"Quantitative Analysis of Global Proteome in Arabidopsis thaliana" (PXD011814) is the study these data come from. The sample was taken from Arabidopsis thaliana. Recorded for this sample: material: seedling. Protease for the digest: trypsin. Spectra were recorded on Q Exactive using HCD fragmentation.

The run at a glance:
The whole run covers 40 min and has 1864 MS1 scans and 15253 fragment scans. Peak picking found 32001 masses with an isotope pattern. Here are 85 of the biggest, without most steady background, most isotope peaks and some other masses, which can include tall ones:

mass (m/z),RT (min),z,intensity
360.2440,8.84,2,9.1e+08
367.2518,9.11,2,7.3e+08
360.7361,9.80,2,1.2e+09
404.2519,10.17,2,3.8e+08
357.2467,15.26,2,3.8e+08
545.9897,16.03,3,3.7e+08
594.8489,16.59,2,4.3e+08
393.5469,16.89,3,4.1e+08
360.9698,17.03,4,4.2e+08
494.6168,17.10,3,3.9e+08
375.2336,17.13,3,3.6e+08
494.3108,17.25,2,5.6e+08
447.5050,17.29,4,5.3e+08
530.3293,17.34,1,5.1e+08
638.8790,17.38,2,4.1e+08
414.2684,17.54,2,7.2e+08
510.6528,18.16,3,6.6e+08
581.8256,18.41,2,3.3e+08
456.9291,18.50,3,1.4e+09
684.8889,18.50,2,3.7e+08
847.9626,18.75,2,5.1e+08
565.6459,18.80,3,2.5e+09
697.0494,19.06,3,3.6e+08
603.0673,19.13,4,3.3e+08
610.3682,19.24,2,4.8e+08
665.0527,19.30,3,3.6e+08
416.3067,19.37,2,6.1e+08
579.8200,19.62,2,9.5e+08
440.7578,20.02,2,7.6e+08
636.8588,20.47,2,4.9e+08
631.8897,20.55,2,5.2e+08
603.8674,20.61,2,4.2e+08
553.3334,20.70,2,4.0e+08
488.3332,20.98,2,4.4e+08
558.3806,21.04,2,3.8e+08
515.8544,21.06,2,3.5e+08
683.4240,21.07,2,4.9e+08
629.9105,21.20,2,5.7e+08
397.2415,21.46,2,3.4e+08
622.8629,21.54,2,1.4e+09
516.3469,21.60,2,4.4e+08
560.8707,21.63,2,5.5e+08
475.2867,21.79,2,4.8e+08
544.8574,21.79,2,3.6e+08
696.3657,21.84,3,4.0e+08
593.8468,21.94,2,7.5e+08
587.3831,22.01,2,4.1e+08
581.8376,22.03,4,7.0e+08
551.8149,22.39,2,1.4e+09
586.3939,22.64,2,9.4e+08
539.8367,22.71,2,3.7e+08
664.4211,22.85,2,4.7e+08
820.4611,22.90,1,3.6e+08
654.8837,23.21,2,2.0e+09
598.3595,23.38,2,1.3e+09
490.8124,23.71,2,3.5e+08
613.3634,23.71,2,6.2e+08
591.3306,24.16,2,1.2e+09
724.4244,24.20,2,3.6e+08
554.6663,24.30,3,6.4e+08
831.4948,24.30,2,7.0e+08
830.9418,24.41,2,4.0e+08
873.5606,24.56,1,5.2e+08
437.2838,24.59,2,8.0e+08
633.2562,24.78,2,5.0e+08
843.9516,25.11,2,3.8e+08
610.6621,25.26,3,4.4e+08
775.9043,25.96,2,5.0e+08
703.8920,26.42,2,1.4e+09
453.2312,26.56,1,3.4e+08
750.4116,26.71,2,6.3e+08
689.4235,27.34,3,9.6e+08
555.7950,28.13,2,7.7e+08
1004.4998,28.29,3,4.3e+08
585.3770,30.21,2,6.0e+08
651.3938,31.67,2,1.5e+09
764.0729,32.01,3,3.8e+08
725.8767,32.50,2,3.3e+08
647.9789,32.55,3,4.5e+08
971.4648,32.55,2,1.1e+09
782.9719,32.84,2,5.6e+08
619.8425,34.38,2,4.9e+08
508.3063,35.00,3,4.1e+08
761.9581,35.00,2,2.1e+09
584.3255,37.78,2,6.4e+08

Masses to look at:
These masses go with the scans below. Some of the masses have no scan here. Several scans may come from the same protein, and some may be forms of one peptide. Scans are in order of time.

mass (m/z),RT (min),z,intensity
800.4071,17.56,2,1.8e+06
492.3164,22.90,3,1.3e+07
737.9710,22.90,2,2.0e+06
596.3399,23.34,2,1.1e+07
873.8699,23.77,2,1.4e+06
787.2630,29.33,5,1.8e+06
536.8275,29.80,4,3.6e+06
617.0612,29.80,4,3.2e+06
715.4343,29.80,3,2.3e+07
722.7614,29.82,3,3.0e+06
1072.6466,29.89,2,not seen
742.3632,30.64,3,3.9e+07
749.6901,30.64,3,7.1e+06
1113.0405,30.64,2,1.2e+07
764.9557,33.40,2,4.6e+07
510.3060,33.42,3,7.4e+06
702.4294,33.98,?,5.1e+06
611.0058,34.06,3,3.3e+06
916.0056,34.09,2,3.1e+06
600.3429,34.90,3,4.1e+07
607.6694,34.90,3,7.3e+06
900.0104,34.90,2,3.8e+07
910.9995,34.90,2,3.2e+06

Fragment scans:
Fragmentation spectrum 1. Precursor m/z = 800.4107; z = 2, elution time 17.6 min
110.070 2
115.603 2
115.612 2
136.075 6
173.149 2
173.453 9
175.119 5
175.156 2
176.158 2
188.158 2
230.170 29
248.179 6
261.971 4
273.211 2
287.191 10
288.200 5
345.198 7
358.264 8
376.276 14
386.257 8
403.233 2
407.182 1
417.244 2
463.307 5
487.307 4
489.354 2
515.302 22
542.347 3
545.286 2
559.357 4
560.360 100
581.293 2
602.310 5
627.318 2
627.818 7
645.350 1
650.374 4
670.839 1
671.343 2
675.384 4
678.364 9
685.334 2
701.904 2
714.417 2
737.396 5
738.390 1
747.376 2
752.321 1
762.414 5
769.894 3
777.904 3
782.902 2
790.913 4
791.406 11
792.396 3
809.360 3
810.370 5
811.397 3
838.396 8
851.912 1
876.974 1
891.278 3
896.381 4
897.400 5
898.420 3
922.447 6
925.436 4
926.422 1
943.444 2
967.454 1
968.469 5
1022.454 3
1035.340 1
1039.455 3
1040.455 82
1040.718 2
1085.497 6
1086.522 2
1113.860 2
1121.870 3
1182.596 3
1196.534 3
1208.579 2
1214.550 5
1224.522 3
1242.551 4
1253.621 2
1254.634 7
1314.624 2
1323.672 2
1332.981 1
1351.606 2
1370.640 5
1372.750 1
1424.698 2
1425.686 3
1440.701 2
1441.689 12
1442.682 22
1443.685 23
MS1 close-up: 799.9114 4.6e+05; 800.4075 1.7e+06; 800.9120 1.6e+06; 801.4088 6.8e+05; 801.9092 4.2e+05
Assignments: 376.276 y1 +K[+229.1629], 463.307 y2 +S, 560.360 y3 +P, 675.384 y4 +D, 762.414 y5 +S, 922.447 y6 +C[+57.0215], 1085.497 y7 +Y, 1214.550 y8 +E, 287.191 b1 +[+229.1629]-G, 386.257 b2 +V, 515.302 b3 +E, 678.364 b4 +Y, 838.396 b5 +C[+57.0215], 925.436 b6 +S, 1040.455 b7 +D, 1224.522 b9 +PS, 542.347 y3-H2O, 1196.534 y8-H2O, 1022.454 b7-H2O, 358.264 a2, 487.307 a3, 650.374 a4, 791.406 prec-H2O 2+, 136.075 imm Y, 230.170 whole tag
Peptide: [+229.1629]-GVEYC[+57.0215]SDPSK[+229.1629] - 0.99

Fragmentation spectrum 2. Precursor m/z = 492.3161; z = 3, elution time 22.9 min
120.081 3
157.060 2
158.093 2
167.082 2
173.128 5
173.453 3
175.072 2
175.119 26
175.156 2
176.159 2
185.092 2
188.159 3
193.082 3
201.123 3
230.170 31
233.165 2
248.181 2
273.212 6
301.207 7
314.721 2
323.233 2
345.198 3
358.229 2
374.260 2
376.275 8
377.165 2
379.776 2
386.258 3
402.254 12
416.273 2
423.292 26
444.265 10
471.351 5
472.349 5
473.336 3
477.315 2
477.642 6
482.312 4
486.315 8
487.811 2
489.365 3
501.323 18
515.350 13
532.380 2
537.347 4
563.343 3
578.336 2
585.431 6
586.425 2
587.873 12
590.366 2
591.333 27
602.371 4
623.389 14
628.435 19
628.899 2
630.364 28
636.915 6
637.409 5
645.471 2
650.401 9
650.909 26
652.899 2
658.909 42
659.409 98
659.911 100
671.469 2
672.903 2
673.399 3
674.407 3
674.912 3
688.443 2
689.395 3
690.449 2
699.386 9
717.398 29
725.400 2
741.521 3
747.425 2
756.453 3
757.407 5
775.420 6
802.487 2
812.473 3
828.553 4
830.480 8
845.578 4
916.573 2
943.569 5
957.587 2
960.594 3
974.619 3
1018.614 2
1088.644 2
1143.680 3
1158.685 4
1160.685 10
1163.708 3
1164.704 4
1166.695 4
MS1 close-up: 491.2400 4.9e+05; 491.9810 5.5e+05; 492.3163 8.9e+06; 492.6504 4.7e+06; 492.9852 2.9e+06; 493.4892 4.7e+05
Assignments: 175.119 y1 +R, 532.380 y2 +K[+229.1629], 323.233 y3 2+ +L, 379.776 y4 2+ +I, 845.578 y5 +S, 423.292 y5 2+, 974.619 y6 +E, 487.811 y6 2+, 537.347 y7 2+ +V, 587.873 y8 2+ +T, 301.207 b1 +[+229.1629]-A, 402.254 b2 +T, 501.323 b3 +V, 630.364 b4 +E, 717.398 b5 +S, 830.480 b6 +I, 943.569 b7 +L, 650.909 b8 2+ +K[+229.1629], 158.093 y1-NH3, 515.350 y2-NH3, 628.435 y3-NH3, 314.721 y3-NH3 2+, 741.521 y4-NH3, 828.553 y5-NH3, 957.587 y6-NH3, 699.386 b5-H2O, 812.473 b6-H2O, 273.212 a1, 374.260 a2, 602.371 a4, 802.487 a6, 486.315 prec-H2O 3+, 671.469 internal SILK[+229.1629], 230.170 whole tag
Peptide: [+229.1629]-ATVESILK[+229.1629]R - 0.99

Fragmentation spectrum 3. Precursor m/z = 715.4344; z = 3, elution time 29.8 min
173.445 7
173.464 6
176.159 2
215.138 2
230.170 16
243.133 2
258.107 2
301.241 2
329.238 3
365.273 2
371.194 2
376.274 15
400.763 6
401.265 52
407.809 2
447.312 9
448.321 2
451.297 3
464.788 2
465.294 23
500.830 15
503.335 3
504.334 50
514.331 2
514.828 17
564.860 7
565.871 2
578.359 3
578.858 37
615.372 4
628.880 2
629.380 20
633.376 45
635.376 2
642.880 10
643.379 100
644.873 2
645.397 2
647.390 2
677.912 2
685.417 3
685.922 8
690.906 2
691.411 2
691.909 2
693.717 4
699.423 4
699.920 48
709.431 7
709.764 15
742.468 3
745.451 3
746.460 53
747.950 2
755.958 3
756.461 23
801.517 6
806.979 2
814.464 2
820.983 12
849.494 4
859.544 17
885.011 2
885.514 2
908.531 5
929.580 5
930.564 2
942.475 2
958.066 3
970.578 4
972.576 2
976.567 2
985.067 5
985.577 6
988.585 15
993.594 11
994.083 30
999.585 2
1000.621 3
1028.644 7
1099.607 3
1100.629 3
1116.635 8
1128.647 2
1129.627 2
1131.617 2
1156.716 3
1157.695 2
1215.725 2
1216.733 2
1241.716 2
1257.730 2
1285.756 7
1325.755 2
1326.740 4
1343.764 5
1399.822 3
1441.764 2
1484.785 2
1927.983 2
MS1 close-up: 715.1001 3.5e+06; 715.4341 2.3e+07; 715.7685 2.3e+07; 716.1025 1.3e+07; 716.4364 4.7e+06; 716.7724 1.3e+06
Assignments: 376.274 y1 +K[+229.1629], 447.312 y2 +A, 504.334 y3 +G, 633.376 y4 +E, 746.460 y5 +L, 859.544 y6 +I, 988.585 y7 +E, 1116.635 y8 +Q, 1343.764 y10 +QV, 908.531 y12 2+ +K[+229.1629]D, 329.238 b1 +[+229.1629]-V, 801.517 b3 +K[+229.1629]D, 401.265 b3 2+, 929.580 b4 +Q, 465.294 b4 2+, 1028.644 b5 +V, 514.828 b5 2+, 1156.716 b6 +Q, 578.858 b6 2+, 1285.756 b7 +E, 643.379 b7 2+, 699.920 b8 2+ +I, 756.461 b9 2+ +L, 820.983 b10 2+ +E, 849.494 b11 2+ +G, 885.011 b12 2+ +A, 970.578 y7-H2O, 1325.755 y10-H2O, 1326.740 y10-NH3, 1441.764 y11-NH3, 691.411 b8-NH3 2+, 747.950 b9-NH3 2+, 301.241 a1, 709.431 prec-H2O 3+, 709.764 prec-NH3 3+, 215.138 internal EI-CO, 243.133 internal EI, 258.107 internal QE, 371.194 internal QEI, 230.170 whole tag, 691.909 b8-NH3 2+ M+1, 885.514 b12 2+ M+1
Peptide: [+229.1629]-VK[+229.1629]DQVQEILEGAK[+229.1629] - 0.99

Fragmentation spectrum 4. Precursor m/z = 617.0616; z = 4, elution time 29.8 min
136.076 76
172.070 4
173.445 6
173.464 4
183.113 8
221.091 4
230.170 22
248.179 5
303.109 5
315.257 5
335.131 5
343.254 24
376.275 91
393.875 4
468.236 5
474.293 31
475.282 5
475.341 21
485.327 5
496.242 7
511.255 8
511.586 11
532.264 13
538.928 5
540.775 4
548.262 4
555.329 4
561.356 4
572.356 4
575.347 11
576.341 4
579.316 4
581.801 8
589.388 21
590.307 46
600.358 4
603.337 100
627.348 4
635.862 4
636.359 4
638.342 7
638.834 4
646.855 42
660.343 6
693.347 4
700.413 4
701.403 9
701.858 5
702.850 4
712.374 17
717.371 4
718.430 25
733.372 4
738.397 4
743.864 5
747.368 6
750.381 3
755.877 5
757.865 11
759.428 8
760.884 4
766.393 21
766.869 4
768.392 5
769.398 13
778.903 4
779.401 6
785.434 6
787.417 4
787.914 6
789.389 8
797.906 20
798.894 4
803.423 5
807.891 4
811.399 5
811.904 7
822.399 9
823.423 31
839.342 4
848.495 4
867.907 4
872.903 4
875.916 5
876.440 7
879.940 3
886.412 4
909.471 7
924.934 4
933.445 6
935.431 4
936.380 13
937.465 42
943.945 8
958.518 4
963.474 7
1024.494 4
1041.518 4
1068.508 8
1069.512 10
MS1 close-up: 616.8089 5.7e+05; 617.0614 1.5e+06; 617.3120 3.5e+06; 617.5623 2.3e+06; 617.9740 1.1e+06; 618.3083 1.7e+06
Assignments: no ion series assigned
Peptide: no confident match

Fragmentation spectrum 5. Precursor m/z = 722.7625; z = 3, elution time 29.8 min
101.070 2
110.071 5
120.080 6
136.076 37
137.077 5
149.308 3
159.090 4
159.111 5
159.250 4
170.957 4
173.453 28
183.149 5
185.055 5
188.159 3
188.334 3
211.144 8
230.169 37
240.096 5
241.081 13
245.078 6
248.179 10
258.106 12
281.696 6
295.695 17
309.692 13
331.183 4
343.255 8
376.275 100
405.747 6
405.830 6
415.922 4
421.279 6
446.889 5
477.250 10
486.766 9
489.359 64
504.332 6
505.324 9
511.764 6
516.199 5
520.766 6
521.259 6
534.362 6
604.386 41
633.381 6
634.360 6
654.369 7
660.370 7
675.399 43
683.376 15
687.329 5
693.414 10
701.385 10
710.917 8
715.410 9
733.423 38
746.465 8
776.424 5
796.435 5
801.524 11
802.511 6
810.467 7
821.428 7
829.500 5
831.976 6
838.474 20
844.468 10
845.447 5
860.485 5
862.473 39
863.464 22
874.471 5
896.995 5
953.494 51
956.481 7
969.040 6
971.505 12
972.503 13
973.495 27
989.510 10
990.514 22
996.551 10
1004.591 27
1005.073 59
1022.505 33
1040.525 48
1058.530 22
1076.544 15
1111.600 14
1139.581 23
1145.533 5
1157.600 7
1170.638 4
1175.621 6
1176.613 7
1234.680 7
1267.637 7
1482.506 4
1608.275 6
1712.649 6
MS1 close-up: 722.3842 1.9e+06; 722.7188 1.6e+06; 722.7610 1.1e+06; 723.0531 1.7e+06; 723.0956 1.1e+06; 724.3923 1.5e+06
Assignments: 376.275 y1 +K[+229.1629], 504.332 y3 +GA, 633.381 y4 +E, 746.465 y5 +L, 683.376 y10 2+, 801.524 b3 +[+229.1629]-VK[+229.1629]D, 654.369 b7 2+, 710.917 b8 2+ +I, 831.976 b10 2+ +LE, 860.485 b11 2+ +G, 101.070 imm Q, 230.169 whole tag
Peptide: [+229.1629]-VK[+229.1629]DQVQEILEGAK[+229.1629] with a sodium ion in place of a proton (+21.982 Da); the site is not settled - 0.25; or anything else - 0.75

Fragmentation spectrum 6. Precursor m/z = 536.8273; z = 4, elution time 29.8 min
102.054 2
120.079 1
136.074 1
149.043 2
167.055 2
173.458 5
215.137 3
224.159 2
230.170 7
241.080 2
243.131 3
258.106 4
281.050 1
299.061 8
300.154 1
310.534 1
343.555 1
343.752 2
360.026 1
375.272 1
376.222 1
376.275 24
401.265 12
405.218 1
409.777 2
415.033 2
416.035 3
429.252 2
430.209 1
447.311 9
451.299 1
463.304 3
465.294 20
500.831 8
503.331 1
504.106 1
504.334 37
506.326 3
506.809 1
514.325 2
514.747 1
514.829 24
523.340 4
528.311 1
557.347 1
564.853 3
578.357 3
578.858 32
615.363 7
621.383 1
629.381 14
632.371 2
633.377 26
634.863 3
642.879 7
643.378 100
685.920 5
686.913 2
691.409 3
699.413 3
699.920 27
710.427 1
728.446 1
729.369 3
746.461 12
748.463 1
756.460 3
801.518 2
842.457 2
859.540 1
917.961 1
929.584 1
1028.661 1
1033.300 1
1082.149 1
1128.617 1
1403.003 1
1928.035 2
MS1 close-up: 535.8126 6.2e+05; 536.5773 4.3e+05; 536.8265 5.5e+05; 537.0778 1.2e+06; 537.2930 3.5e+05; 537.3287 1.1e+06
Same neutral mass as scan 3, in a different charge state and at about the same time. Recurring here: that scan's b8 2+, b9 2+, y1, y2, y3, y4, y5 and y6.
Assignments: 376.275 y1 +K[+229.1629], 447.311 y2 +A, 224.159 y2 2+, 504.334 y3 +G, 633.377 y4 +E, 746.461 y5 +L, 859.540 y6 +I, 343.752 b2 2+ +[+229.1629]-VK[+229.1629], 801.518 b3 +D, 401.265 b3 2+, 929.584 b4 +Q, 465.294 b4 2+, 514.829 b5 2+ +V, 578.858 b6 2+ +Q, 643.378 b7 2+ +E, 699.920 b8 2+ +I, 756.460 b9 2+ +L, 615.363 y4-H2O, 728.446 y5-H2O, 634.863 b7-NH3 2+, 691.409 b8-NH3 2+, 215.137 internal EI-CO, 243.131 internal EI, 258.106 internal QE, 300.154 internal LEG, 102.054 imm E, 230.170 whole tag
Peptide: [+229.1629]-VK[+229.1629]DQVQEILEGAK[+229.1629] - 0.99

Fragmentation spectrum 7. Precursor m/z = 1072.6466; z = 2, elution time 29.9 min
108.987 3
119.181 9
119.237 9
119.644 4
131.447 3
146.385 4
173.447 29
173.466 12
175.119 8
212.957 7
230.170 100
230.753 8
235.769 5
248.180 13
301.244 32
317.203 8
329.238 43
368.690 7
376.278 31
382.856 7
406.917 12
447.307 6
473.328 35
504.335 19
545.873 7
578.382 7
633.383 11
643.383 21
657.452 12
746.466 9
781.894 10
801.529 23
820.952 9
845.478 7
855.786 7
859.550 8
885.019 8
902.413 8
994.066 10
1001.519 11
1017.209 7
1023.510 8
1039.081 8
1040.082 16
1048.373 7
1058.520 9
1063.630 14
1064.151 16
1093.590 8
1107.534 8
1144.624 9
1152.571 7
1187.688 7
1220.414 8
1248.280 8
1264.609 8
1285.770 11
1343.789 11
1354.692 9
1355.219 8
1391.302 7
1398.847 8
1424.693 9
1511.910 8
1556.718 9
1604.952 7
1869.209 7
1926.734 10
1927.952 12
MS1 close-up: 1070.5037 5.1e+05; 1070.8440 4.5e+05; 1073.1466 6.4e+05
The same neutral mass as scan 6, in a different charge state and at about the same time. The peaks in common include scan 6's b3, b7 2+, y1, y2, y3, y4, y5 and y6.
Assignments: 376.278 y1 +K[+229.1629], 447.307 y2 +A, 504.335 y3 +G, 633.383 y4 +E, 746.466 y5 +L, 859.550 y6 +I, 1343.789 y10, 329.238 b1 +[+229.1629]-V, 801.529 b3 +K[+229.1629]D, 1285.770 b7, 643.383 b7 2+, 1398.847 b8 +I, 1511.910 b9 +L, 885.019 b12 2+ +EGA, 301.244 a1, 1063.630 prec-H2O 2+, 1064.151 prec-NH3 2+, 230.170 whole tag
Peptide: [+229.1629]-VK[+229.1629]DQVQEILEGAK[+229.1629] - 0.99

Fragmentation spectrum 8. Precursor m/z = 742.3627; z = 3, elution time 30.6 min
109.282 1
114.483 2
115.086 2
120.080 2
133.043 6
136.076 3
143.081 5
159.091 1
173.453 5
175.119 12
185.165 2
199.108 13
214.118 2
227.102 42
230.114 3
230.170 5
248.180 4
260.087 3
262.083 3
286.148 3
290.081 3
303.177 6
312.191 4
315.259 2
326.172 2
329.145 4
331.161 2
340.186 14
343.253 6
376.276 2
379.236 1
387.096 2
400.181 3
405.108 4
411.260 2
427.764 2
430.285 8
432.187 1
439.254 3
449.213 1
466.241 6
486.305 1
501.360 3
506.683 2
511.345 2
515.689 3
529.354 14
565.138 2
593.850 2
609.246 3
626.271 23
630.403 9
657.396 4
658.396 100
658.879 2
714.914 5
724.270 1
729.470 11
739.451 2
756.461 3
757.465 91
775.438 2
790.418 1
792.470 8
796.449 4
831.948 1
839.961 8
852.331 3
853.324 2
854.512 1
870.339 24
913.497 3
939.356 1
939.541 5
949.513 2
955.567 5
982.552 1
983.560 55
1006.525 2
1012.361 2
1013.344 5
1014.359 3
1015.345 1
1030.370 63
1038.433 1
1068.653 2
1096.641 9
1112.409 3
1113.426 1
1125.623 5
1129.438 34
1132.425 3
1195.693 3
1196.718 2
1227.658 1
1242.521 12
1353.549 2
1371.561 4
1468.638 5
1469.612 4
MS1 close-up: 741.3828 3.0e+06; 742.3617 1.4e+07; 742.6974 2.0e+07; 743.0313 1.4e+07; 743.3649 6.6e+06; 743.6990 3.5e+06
Assignments: 175.119 y1 +R, 303.177 y2 +Q, 466.241 y3 +Y, 626.271 y4 +C[+57.0215], 870.339 y6 +ED, 1030.370 y7 +C[+57.0215], 515.689 y7 2+, 1129.438 y8 +V, 1242.521 y9 +I, 1371.561 y10 +E, 343.253 b1 +[+229.1629]-L, 430.285 b2 +S, 529.354 b3 +V, 658.396 b4 +E, 757.465 b5 +V, 854.512 b6 +P, 983.560 b7 +E, 1096.641 b8 +I, 286.148 y2-NH3, 449.213 y3-NH3, 609.246 y4-NH3, 724.270 y5-NH3, 852.331 y6-H2O, 1012.361 y7-H2O, 1013.344 y7-NH3, 506.683 y7-H2O 2+, 1112.409 y8-NH3, 1353.549 y10-H2O, 511.345 b3-H2O, 739.451 b5-H2O, 315.259 a1, 501.360 a3, 630.403 a4, 729.470 a5, 955.567 a7, 1068.653 a8, 199.108 internal PE-CO, 227.102 internal PE, 262.083 internal C[+57.0215]E-CO, 290.081 internal C[+57.0215]E, 326.172 internal EVP, 340.186 internal PEI, 387.096 internal C[+57.0215]ED-H2O, 405.108 internal C[+57.0215]ED, 439.254 internal VPEI, 565.138 internal C[+57.0215]EDC[+57.0215], 133.043 imm C(cam), 136.076 imm Y, 230.170 whole tag
Peptide: [+229.1629]-LSVEVPEIVC[+57.0215]EDC[+57.0215]YQR - 0.99

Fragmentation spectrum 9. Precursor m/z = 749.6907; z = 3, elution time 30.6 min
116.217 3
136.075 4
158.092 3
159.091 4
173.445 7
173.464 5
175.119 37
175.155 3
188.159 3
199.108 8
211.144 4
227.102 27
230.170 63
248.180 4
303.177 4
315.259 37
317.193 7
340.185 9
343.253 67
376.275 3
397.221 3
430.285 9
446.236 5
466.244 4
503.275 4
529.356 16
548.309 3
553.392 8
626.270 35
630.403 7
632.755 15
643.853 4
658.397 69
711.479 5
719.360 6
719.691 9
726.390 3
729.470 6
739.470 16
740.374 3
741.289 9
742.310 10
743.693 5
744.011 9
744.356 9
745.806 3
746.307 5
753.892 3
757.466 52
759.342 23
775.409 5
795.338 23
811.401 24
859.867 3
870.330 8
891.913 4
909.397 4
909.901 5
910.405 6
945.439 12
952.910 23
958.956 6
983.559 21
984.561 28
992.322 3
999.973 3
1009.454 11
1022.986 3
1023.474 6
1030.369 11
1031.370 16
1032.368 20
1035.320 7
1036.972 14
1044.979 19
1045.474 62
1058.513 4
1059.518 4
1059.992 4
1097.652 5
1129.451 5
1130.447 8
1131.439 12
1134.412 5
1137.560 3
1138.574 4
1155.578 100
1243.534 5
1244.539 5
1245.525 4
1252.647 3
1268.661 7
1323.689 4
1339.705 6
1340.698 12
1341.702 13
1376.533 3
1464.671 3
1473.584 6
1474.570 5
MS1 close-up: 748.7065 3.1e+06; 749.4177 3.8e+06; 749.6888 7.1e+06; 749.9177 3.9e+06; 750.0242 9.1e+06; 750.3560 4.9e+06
Assignments: no ion series assigned
Peptide: unassigned

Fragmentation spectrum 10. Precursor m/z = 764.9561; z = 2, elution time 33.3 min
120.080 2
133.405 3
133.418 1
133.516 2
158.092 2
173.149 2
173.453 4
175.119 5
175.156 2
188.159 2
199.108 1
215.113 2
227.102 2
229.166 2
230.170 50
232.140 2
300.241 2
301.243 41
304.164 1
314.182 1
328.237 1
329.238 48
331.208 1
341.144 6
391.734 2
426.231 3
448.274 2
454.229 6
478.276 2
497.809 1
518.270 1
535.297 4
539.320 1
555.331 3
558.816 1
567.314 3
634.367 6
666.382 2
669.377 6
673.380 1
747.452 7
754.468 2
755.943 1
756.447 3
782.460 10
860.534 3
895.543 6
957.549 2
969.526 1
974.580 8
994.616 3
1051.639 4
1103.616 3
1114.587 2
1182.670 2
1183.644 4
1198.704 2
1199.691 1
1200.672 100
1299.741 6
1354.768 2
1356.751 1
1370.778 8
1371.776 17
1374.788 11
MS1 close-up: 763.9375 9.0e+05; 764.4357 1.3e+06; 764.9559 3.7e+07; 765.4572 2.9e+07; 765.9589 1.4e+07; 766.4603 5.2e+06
Assignments: 175.119 y1 +R, 232.140 y2 +G, 331.208 y3 +V, 478.276 y4 +F, 535.297 y5 +G, 634.367 y6 +V, 747.452 y7 +I, 860.534 y8 +I, 974.580 y9 +N, 1103.616 y10 +E, 1200.672 y11 +P, 329.238 b1 +[+229.1629]-V, 555.331 b3 +PE, 669.377 b4 +N, 782.460 b5 +I, 895.543 b6 +I, 994.616 b7 +V, 1051.639 b8 +G, 1198.704 b9 +F, 158.092 y1-NH3, 215.113 y2-NH3, 314.182 y3-NH3, 518.270 y5-NH3, 957.549 y9-NH3, 1182.670 y11-H2O, 1183.644 y11-NH3, 301.243 a1, 754.468 a5, 755.943 prec-H2O 2+, 756.447 prec-NH3 2+, 199.108 internal PE-CO, 227.102 internal PE, 304.164 internal VGF, 341.144 internal PEN, 454.229 internal PENI, 567.314 internal PENII, 666.382 internal PENIIV, 120.080 imm F, 230.170 whole tag
Peptide: [+229.1629]-VPENIIVGFVGR - 0.99

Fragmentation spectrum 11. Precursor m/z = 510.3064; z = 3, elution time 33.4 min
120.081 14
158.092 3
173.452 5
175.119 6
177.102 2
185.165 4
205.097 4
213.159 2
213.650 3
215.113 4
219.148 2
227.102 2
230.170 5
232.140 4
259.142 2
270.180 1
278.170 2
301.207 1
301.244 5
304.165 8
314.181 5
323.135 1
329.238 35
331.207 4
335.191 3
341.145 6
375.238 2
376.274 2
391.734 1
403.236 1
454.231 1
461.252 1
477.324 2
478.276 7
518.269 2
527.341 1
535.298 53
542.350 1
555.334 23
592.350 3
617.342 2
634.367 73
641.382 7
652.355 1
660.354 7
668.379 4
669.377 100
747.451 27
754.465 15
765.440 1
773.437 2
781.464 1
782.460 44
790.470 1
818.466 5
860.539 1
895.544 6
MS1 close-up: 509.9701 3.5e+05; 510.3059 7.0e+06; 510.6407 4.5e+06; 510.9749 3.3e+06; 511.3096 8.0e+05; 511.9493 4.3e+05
The same neutral mass as scan 10, in a different charge state and at about the same time. The peaks in common include that scan's y1, y2, y3, y4, y5, y6, y7 and y8.
Assignments: 175.119 y1 +R, 232.140 y2 +G, 331.207 y3 +V, 478.276 y4 +F, 535.298 y5 +G, 634.367 y6 +V, 747.451 y7 +I, 860.539 y8 +I, 329.238 b1 +[+229.1629]-V, 555.334 b3 +PE, 669.377 b4 +N, 782.460 b5 +I, 895.544 b6 +I, 158.092 y1-NH3, 215.113 y2-NH3, 314.181 y3-NH3, 461.252 y4-NH3, 518.269 y5-NH3, 617.342 y6-NH3, 652.355 b4-NH3, 765.440 b5-NH3, 301.244 a1, 527.341 a3, 641.382 a4, 754.465 a5, 177.102 internal GF-CO, 185.165 internal IV-CO, 205.097 internal GF, 213.159 internal IV, 227.102 internal PE, 270.180 internal IVG, 304.165 internal VGF, 323.135 internal PEN-H2O, 341.145 internal PEN, 403.236 internal VGFV, 454.231 internal PENI, 120.081 imm F, 230.170 whole tag
Peptide: [+229.1629]-VPENIIVGFVGR - 0.99

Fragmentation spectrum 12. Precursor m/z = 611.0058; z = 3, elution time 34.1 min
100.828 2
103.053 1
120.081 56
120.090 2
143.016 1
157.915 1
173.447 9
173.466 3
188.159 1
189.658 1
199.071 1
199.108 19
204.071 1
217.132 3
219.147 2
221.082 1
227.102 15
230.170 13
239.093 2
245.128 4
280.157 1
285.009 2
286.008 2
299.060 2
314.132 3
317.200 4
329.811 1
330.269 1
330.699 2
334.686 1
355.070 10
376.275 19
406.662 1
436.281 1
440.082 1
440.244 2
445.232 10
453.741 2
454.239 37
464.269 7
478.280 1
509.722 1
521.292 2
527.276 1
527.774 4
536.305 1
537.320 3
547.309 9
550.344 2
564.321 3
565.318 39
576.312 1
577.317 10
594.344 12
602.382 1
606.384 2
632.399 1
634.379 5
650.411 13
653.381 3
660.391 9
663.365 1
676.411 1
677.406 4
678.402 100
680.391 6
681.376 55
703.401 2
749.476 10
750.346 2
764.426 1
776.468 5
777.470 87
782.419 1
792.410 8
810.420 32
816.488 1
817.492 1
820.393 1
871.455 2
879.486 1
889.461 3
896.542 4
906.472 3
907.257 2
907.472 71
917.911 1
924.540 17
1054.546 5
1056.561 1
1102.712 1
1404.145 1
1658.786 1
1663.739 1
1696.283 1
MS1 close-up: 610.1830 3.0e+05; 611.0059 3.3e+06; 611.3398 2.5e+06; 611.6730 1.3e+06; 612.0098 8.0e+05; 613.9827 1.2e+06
Assignments: 376.275 y1 +K[+229.1629], 594.344 y2 +W[+31.9898], 681.376 y3 +S, 810.420 y4 +E, 907.472 y5 +P, 454.239 y5 2+, 1054.546 y6 +F, 527.774 y6 2+, 317.200 b1 +[+229.1629]-S, 464.269 b2 +F, 565.318 b3 +T, 678.402 b4 +L, 777.470 b5 +V, 924.540 b6 +F, 663.365 y3-H2O, 792.410 y4-H2O, 889.461 y5-H2O, 445.232 y5-H2O 2+, 547.309 b3-H2O, 660.391 b4-H2O, 537.320 a3, 650.411 a4, 749.476 a5, 896.542 a6, 199.108 internal PE-CO, 217.132 internal FP-CO, 227.102 internal PE, 245.128 internal FP, 314.132 internal PES, 120.081 imm F, 230.170 whole tag
Peptide: [+229.1629]-SFTLVFPESW[+31.9898]K[+229.1629] - 0.90

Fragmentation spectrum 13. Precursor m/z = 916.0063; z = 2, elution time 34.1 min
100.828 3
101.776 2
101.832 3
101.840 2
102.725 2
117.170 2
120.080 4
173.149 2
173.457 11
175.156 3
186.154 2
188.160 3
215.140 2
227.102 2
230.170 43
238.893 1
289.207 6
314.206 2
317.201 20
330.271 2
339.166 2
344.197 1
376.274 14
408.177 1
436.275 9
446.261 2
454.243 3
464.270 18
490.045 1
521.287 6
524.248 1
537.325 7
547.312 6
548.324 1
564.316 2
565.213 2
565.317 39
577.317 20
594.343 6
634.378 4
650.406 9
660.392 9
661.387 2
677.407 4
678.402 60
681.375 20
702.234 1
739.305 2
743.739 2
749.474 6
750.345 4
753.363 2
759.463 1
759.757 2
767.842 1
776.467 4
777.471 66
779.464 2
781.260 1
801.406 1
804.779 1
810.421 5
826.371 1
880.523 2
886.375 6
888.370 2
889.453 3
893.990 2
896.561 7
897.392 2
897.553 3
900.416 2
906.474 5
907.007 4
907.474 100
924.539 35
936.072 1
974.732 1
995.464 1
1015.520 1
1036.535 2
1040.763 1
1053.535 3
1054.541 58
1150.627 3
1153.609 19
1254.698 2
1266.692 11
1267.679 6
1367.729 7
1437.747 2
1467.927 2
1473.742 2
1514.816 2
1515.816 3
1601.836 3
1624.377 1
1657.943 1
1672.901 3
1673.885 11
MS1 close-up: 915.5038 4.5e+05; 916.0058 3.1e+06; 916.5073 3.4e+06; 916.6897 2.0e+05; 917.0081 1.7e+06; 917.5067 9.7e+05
Same neutral mass as scan 12, in a different charge state and at about the same time. Recurring here: scan 12's b6, y1, y2, y3, y4, y5, y5 2+ and y6.
Assignments: 376.274 y1 +K[+229.1629], 594.343 y2 +W[+31.9898], 681.375 y3 +S, 810.421 y4 +E, 907.474 y5 +P, 454.243 y5 2+, 1054.541 y6 +F, 1153.609 y7 +V, 1266.692 y8 +L, 1367.729 y9 +T, 1514.816 y10 +F, 317.201 b1 +[+229.1629]-S, 464.270 b2 +F, 565.317 b3 +T, 678.402 b4 +L, 777.471 b5 +V, 924.539 b6 +F, 1150.627 b8 +PE, 889.453 y5-H2O, 1036.535 y6-H2O, 446.261 b2-H2O, 547.312 b3-H2O, 660.392 b4-H2O, 759.463 b5-H2O, 289.207 a1, 436.275 a2, 537.325 a3, 650.406 a4, 749.474 a5, 907.007 prec-H2O 2+, 215.140 internal TL, 227.102 internal PE, 314.206 internal TLV, 344.197 internal VFP, 120.080 imm F, 230.170 whole tag, 1515.816 y10 M+1
Peptide: [+229.1629]-SFTLVFPESW[+31.9898]K[+229.1629] - 0.90

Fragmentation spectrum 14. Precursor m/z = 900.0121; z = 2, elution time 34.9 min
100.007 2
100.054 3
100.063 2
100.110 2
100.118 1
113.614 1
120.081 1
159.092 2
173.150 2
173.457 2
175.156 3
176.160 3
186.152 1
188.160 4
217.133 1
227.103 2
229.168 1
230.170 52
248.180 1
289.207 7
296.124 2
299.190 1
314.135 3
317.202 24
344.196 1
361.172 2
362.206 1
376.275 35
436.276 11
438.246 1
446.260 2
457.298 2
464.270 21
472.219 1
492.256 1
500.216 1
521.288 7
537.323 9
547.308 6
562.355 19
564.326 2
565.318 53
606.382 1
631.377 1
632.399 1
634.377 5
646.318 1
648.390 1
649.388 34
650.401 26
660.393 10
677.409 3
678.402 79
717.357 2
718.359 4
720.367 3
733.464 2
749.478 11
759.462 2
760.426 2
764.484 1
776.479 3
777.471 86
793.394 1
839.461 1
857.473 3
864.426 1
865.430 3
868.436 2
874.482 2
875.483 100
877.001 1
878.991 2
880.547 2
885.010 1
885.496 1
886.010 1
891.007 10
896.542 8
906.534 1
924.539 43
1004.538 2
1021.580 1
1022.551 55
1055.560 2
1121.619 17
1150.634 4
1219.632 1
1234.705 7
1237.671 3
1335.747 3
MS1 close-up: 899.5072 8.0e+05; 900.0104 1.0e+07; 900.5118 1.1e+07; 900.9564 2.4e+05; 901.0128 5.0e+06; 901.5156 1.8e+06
Relative to scan 12, the neutral mass is about 31.99 Da lighter. Shared peaks include that scan's b1, b2, b3, b4, b5, b6 and y1. Moved by the same mass, divided by the ion's charge: that scan's y2 to 562.355, y3 to 649.388, y5 to 875.483, y5 2+ to 438.246, y6 to 1022.551.
Assignments: 376.275 y1 +K[+229.1629], 562.355 y2 +W, 649.388 y3 +S, 875.483 y5 +PE, 438.246 y5 2+, 1022.551 y6 +F, 1121.619 y7 +V, 1234.705 y8 +L, 1335.747 y9 +T, 317.202 b1 +[+229.1629]-S, 464.270 b2 +F, 565.318 b3 +T, 678.402 b4 +L, 777.471 b5 +V, 924.539 b6 +F, 1150.634 b8 +PE, 1237.671 b9 +S, 631.377 y3-H2O, 760.426 y4-H2O, 857.473 y5-H2O, 1004.538 y6-H2O, 446.260 b2-H2O, 547.308 b3-H2O, 660.393 b4-H2O, 759.462 b5-H2O, 906.534 b6-H2O, 289.207 a1, 436.276 a2, 537.323 a3, 749.478 a5, 896.542 a6, 891.007 prec-H2O 2+, 227.103 internal PE, 296.124 internal PES-H2O, 314.135 internal PES, 344.196 internal VFP, 362.206 internal FTL, 500.216 internal PESW, 120.081 imm F, 159.092 imm W, 230.170 whole tag
Peptide: [+229.1629]-SFTLVFPESWK[+229.1629] - 0.99

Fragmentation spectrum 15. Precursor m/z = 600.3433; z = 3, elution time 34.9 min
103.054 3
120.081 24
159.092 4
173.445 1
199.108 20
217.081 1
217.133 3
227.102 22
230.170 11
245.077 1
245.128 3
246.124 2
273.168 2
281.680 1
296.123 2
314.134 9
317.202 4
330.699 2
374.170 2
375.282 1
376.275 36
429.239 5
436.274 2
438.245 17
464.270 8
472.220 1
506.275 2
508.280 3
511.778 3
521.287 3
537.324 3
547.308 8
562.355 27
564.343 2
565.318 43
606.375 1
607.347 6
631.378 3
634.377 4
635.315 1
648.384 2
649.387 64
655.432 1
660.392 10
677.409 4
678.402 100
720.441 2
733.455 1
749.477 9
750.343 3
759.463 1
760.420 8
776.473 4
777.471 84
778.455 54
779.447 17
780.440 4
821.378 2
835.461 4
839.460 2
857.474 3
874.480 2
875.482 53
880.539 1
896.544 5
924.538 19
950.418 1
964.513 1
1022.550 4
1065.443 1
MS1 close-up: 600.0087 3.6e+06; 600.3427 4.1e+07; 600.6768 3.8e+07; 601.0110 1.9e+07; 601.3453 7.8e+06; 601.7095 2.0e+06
The same neutral mass as scan 14, at another charge and at about the same time. Shared peaks include scan 14's b5, b6, y1, y2, y3, y5, y5 2+ and y6.
Assignments: 376.275 y1 +K[+229.1629], 562.355 y2 +W, 281.680 y2 2+, 649.387 y3 +S, 875.482 y5 +PE, 438.245 y5 2+, 1022.550 y6 +F, 511.778 y6 2+, 317.202 b1 +[+229.1629]-S, 464.270 b2 +F, 565.318 b3 +T, 678.402 b4 +L, 777.471 b5 +V, 924.538 b6 +F, 273.168 y2-NH3 2+, 631.378 y3-H2O, 760.420 y4-H2O, 857.474 y5-H2O, 429.239 y5-H2O 2+, 547.308 b3-H2O, 660.392 b4-H2O, 759.463 b5-H2O, 436.274 a2, 537.324 a3, 749.477 a5, 896.544 a6, 199.108 internal PE-CO, 217.081 internal ES, 217.133 internal FP-CO, 227.102 internal PE, 245.128 internal FP, 296.123 internal PES-H2O, 314.134 internal PES, 374.170 internal FPE, 120.081 imm F, 159.092 imm W, 230.170 whole tag
Peptide: [+229.1629]-SFTLVFPESWK[+229.1629] - 0.99

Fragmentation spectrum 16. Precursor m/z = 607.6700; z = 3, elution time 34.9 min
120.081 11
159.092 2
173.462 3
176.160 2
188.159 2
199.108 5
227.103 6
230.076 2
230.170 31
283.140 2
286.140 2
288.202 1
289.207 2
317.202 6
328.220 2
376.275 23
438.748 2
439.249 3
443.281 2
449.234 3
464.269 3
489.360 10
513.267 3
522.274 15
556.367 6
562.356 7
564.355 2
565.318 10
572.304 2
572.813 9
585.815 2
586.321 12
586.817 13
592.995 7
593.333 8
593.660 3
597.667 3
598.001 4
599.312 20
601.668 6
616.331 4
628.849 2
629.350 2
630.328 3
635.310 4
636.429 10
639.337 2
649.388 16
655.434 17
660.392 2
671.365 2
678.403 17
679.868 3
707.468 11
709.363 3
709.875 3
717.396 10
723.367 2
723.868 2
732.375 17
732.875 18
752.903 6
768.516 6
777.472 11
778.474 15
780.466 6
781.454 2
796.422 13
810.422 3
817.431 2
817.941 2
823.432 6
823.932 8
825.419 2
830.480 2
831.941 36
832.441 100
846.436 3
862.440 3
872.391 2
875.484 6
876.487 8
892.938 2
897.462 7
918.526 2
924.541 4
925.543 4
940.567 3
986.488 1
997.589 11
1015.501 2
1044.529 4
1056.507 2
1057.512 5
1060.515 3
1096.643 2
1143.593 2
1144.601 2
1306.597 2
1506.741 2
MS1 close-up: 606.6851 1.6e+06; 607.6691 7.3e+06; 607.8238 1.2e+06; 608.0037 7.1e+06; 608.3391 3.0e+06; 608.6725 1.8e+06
Against scan 14, the neutral mass is about 21.98 Da heavier. Recurring here: that scan's b2, b3, b4, b5, b6, y1, y2 and y3. Moved by the same mass, divided by the ion's charge: scan 14's y5 to 897.462, y5 2+ to 449.234, y6 to 1044.529, y7 to 1143.593.
Assignments: 376.275 y1 +K[+229.1629], 562.356 y2 +W, 649.388 y3 +S, 897.462 y5 +PE[+21.9819], 449.234 y5 2+, 1044.529 y6 +F, 1143.593 y7 +V, 572.304 y7 2+, 628.849 y8 2+ +L, 752.903 y10 2+ +FT, 317.202 b1 +[+229.1629]-S, 464.269 b2 +F, 565.318 b3 +T, 678.403 b4 +L, 777.472 b5 +V, 924.541 b6 +F, 660.392 b4-H2O, 289.207 a1, 601.668 prec-H2O 3+, 120.081 imm F, 159.092 imm W, 230.170 whole tag, 629.350 y8 2+ M+1, 1144.601 y7 M+1
Peptide: [+229.1629]-SFTLVFPESWK[+229.1629] + a sodium ion in place of a proton (+21.982 Da) (site open) - 0.90

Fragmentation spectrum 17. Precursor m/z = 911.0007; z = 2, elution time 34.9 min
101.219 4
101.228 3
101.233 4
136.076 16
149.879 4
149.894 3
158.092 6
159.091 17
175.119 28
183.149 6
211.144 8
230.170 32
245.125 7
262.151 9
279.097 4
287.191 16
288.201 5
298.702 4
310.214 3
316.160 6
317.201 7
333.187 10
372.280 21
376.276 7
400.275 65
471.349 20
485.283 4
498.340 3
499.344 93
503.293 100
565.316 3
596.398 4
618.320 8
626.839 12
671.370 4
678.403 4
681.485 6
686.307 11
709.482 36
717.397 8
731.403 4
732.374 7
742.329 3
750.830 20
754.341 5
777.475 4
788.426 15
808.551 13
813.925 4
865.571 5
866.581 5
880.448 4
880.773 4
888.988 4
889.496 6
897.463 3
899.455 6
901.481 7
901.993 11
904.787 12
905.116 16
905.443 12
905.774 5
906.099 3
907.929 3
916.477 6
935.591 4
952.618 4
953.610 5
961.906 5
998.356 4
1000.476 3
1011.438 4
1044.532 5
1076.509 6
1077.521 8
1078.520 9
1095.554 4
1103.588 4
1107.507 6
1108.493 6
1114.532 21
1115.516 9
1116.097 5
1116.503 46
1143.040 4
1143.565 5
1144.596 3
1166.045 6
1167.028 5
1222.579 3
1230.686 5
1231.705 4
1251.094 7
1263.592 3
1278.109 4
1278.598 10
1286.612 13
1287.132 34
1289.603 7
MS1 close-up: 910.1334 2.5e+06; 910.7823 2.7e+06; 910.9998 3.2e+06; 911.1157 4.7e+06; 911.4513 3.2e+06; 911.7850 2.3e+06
Assignments: 376.276 y1 +K[+229.1629], 897.463 y5, 1044.532 y6 +F, 317.201 b1 +[+229.1629]-S, 565.316 b3 +FT, 678.403 b4 +L, 777.475 b5 +V, 901.993 prec-H2O 2+, 159.091 imm W, 230.170 whole tag
Peptide: [+229.1629]-SFTLVFPESWK[+229.1629] + a sodium ion in place of a proton (+21.982 Da) (site open) - 0.30; or anything else - 0.70

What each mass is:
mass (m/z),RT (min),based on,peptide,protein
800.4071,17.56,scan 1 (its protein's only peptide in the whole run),[+229.1629]-GVEYC[+57.0215]SDPSK[+229.1629],At2g27360 (rests on one peptide)
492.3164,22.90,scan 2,[+229.1629]-ATVESILK[+229.1629]R,TIG
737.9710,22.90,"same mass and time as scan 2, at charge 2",[+229.1629]-ATVESILK[+229.1629]R,TIG
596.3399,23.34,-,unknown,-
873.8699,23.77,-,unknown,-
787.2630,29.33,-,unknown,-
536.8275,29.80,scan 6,[+229.1629]-VK[+229.1629]DQVQEILEGAK[+229.1629],TIG
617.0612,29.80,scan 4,unknown,-
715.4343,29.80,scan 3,[+229.1629]-VK[+229.1629]DQVQEILEGAK[+229.1629],TIG
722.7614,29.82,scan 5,[+229.1629]-VK[+229.1629]DQVQEILEGAK[+229.1629] with a sodium ion in place of a proton (+21.982 Da) (unlocalised) (only a guess),"TIG, if the peptide is right"
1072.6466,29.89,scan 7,[+229.1629]-VK[+229.1629]DQVQEILEGAK[+229.1629],TIG
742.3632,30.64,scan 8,[+229.1629]-LSVEVPEIVC[+57.0215]EDC[+57.0215]YQR,TIG
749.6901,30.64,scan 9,unknown,-
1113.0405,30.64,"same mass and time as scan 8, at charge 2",[+229.1629]-LSVEVPEIVC[+57.0215]EDC[+57.0215]YQR,TIG
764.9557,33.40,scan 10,[+229.1629]-VPENIIVGFVGR,TIG
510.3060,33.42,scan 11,[+229.1629]-VPENIIVGFVGR,TIG
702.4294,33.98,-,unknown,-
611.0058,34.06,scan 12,[+229.1629]-SFTLVFPESW[+31.9898]K[+229.1629],TIG
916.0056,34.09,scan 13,[+229.1629]-SFTLVFPESW[+31.9898]K[+229.1629],TIG
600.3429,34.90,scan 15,[+229.1629]-SFTLVFPESWK[+229.1629],TIG
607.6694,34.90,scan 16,"[+229.1629]-SFTLVFPESWK[+229.1629] plus a sodium ion in place of a proton (+21.982 Da), site not determined",TIG
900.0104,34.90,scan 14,[+229.1629]-SFTLVFPESWK[+229.1629],TIG
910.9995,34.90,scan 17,[+229.1629]-SFTLVFPESWK[+229.1629] + a sodium ion in place of a proton (+21.982 Da) (site open) (only a guess),"TIG, if the peptide is right"

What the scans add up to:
- Scans 2, 3, 6, 7, 8, 10, 11, 12, 13, 14, 15 and 16: 5 peptides of Trigger factor-like protein TIG, Chloroplastic (TIG, Q8S9L5). These scans cover residues 110-125, 145-156, 162-170, 329-339 and 519-531 of its 547 residues. Scans 5 and 17 may belong here too.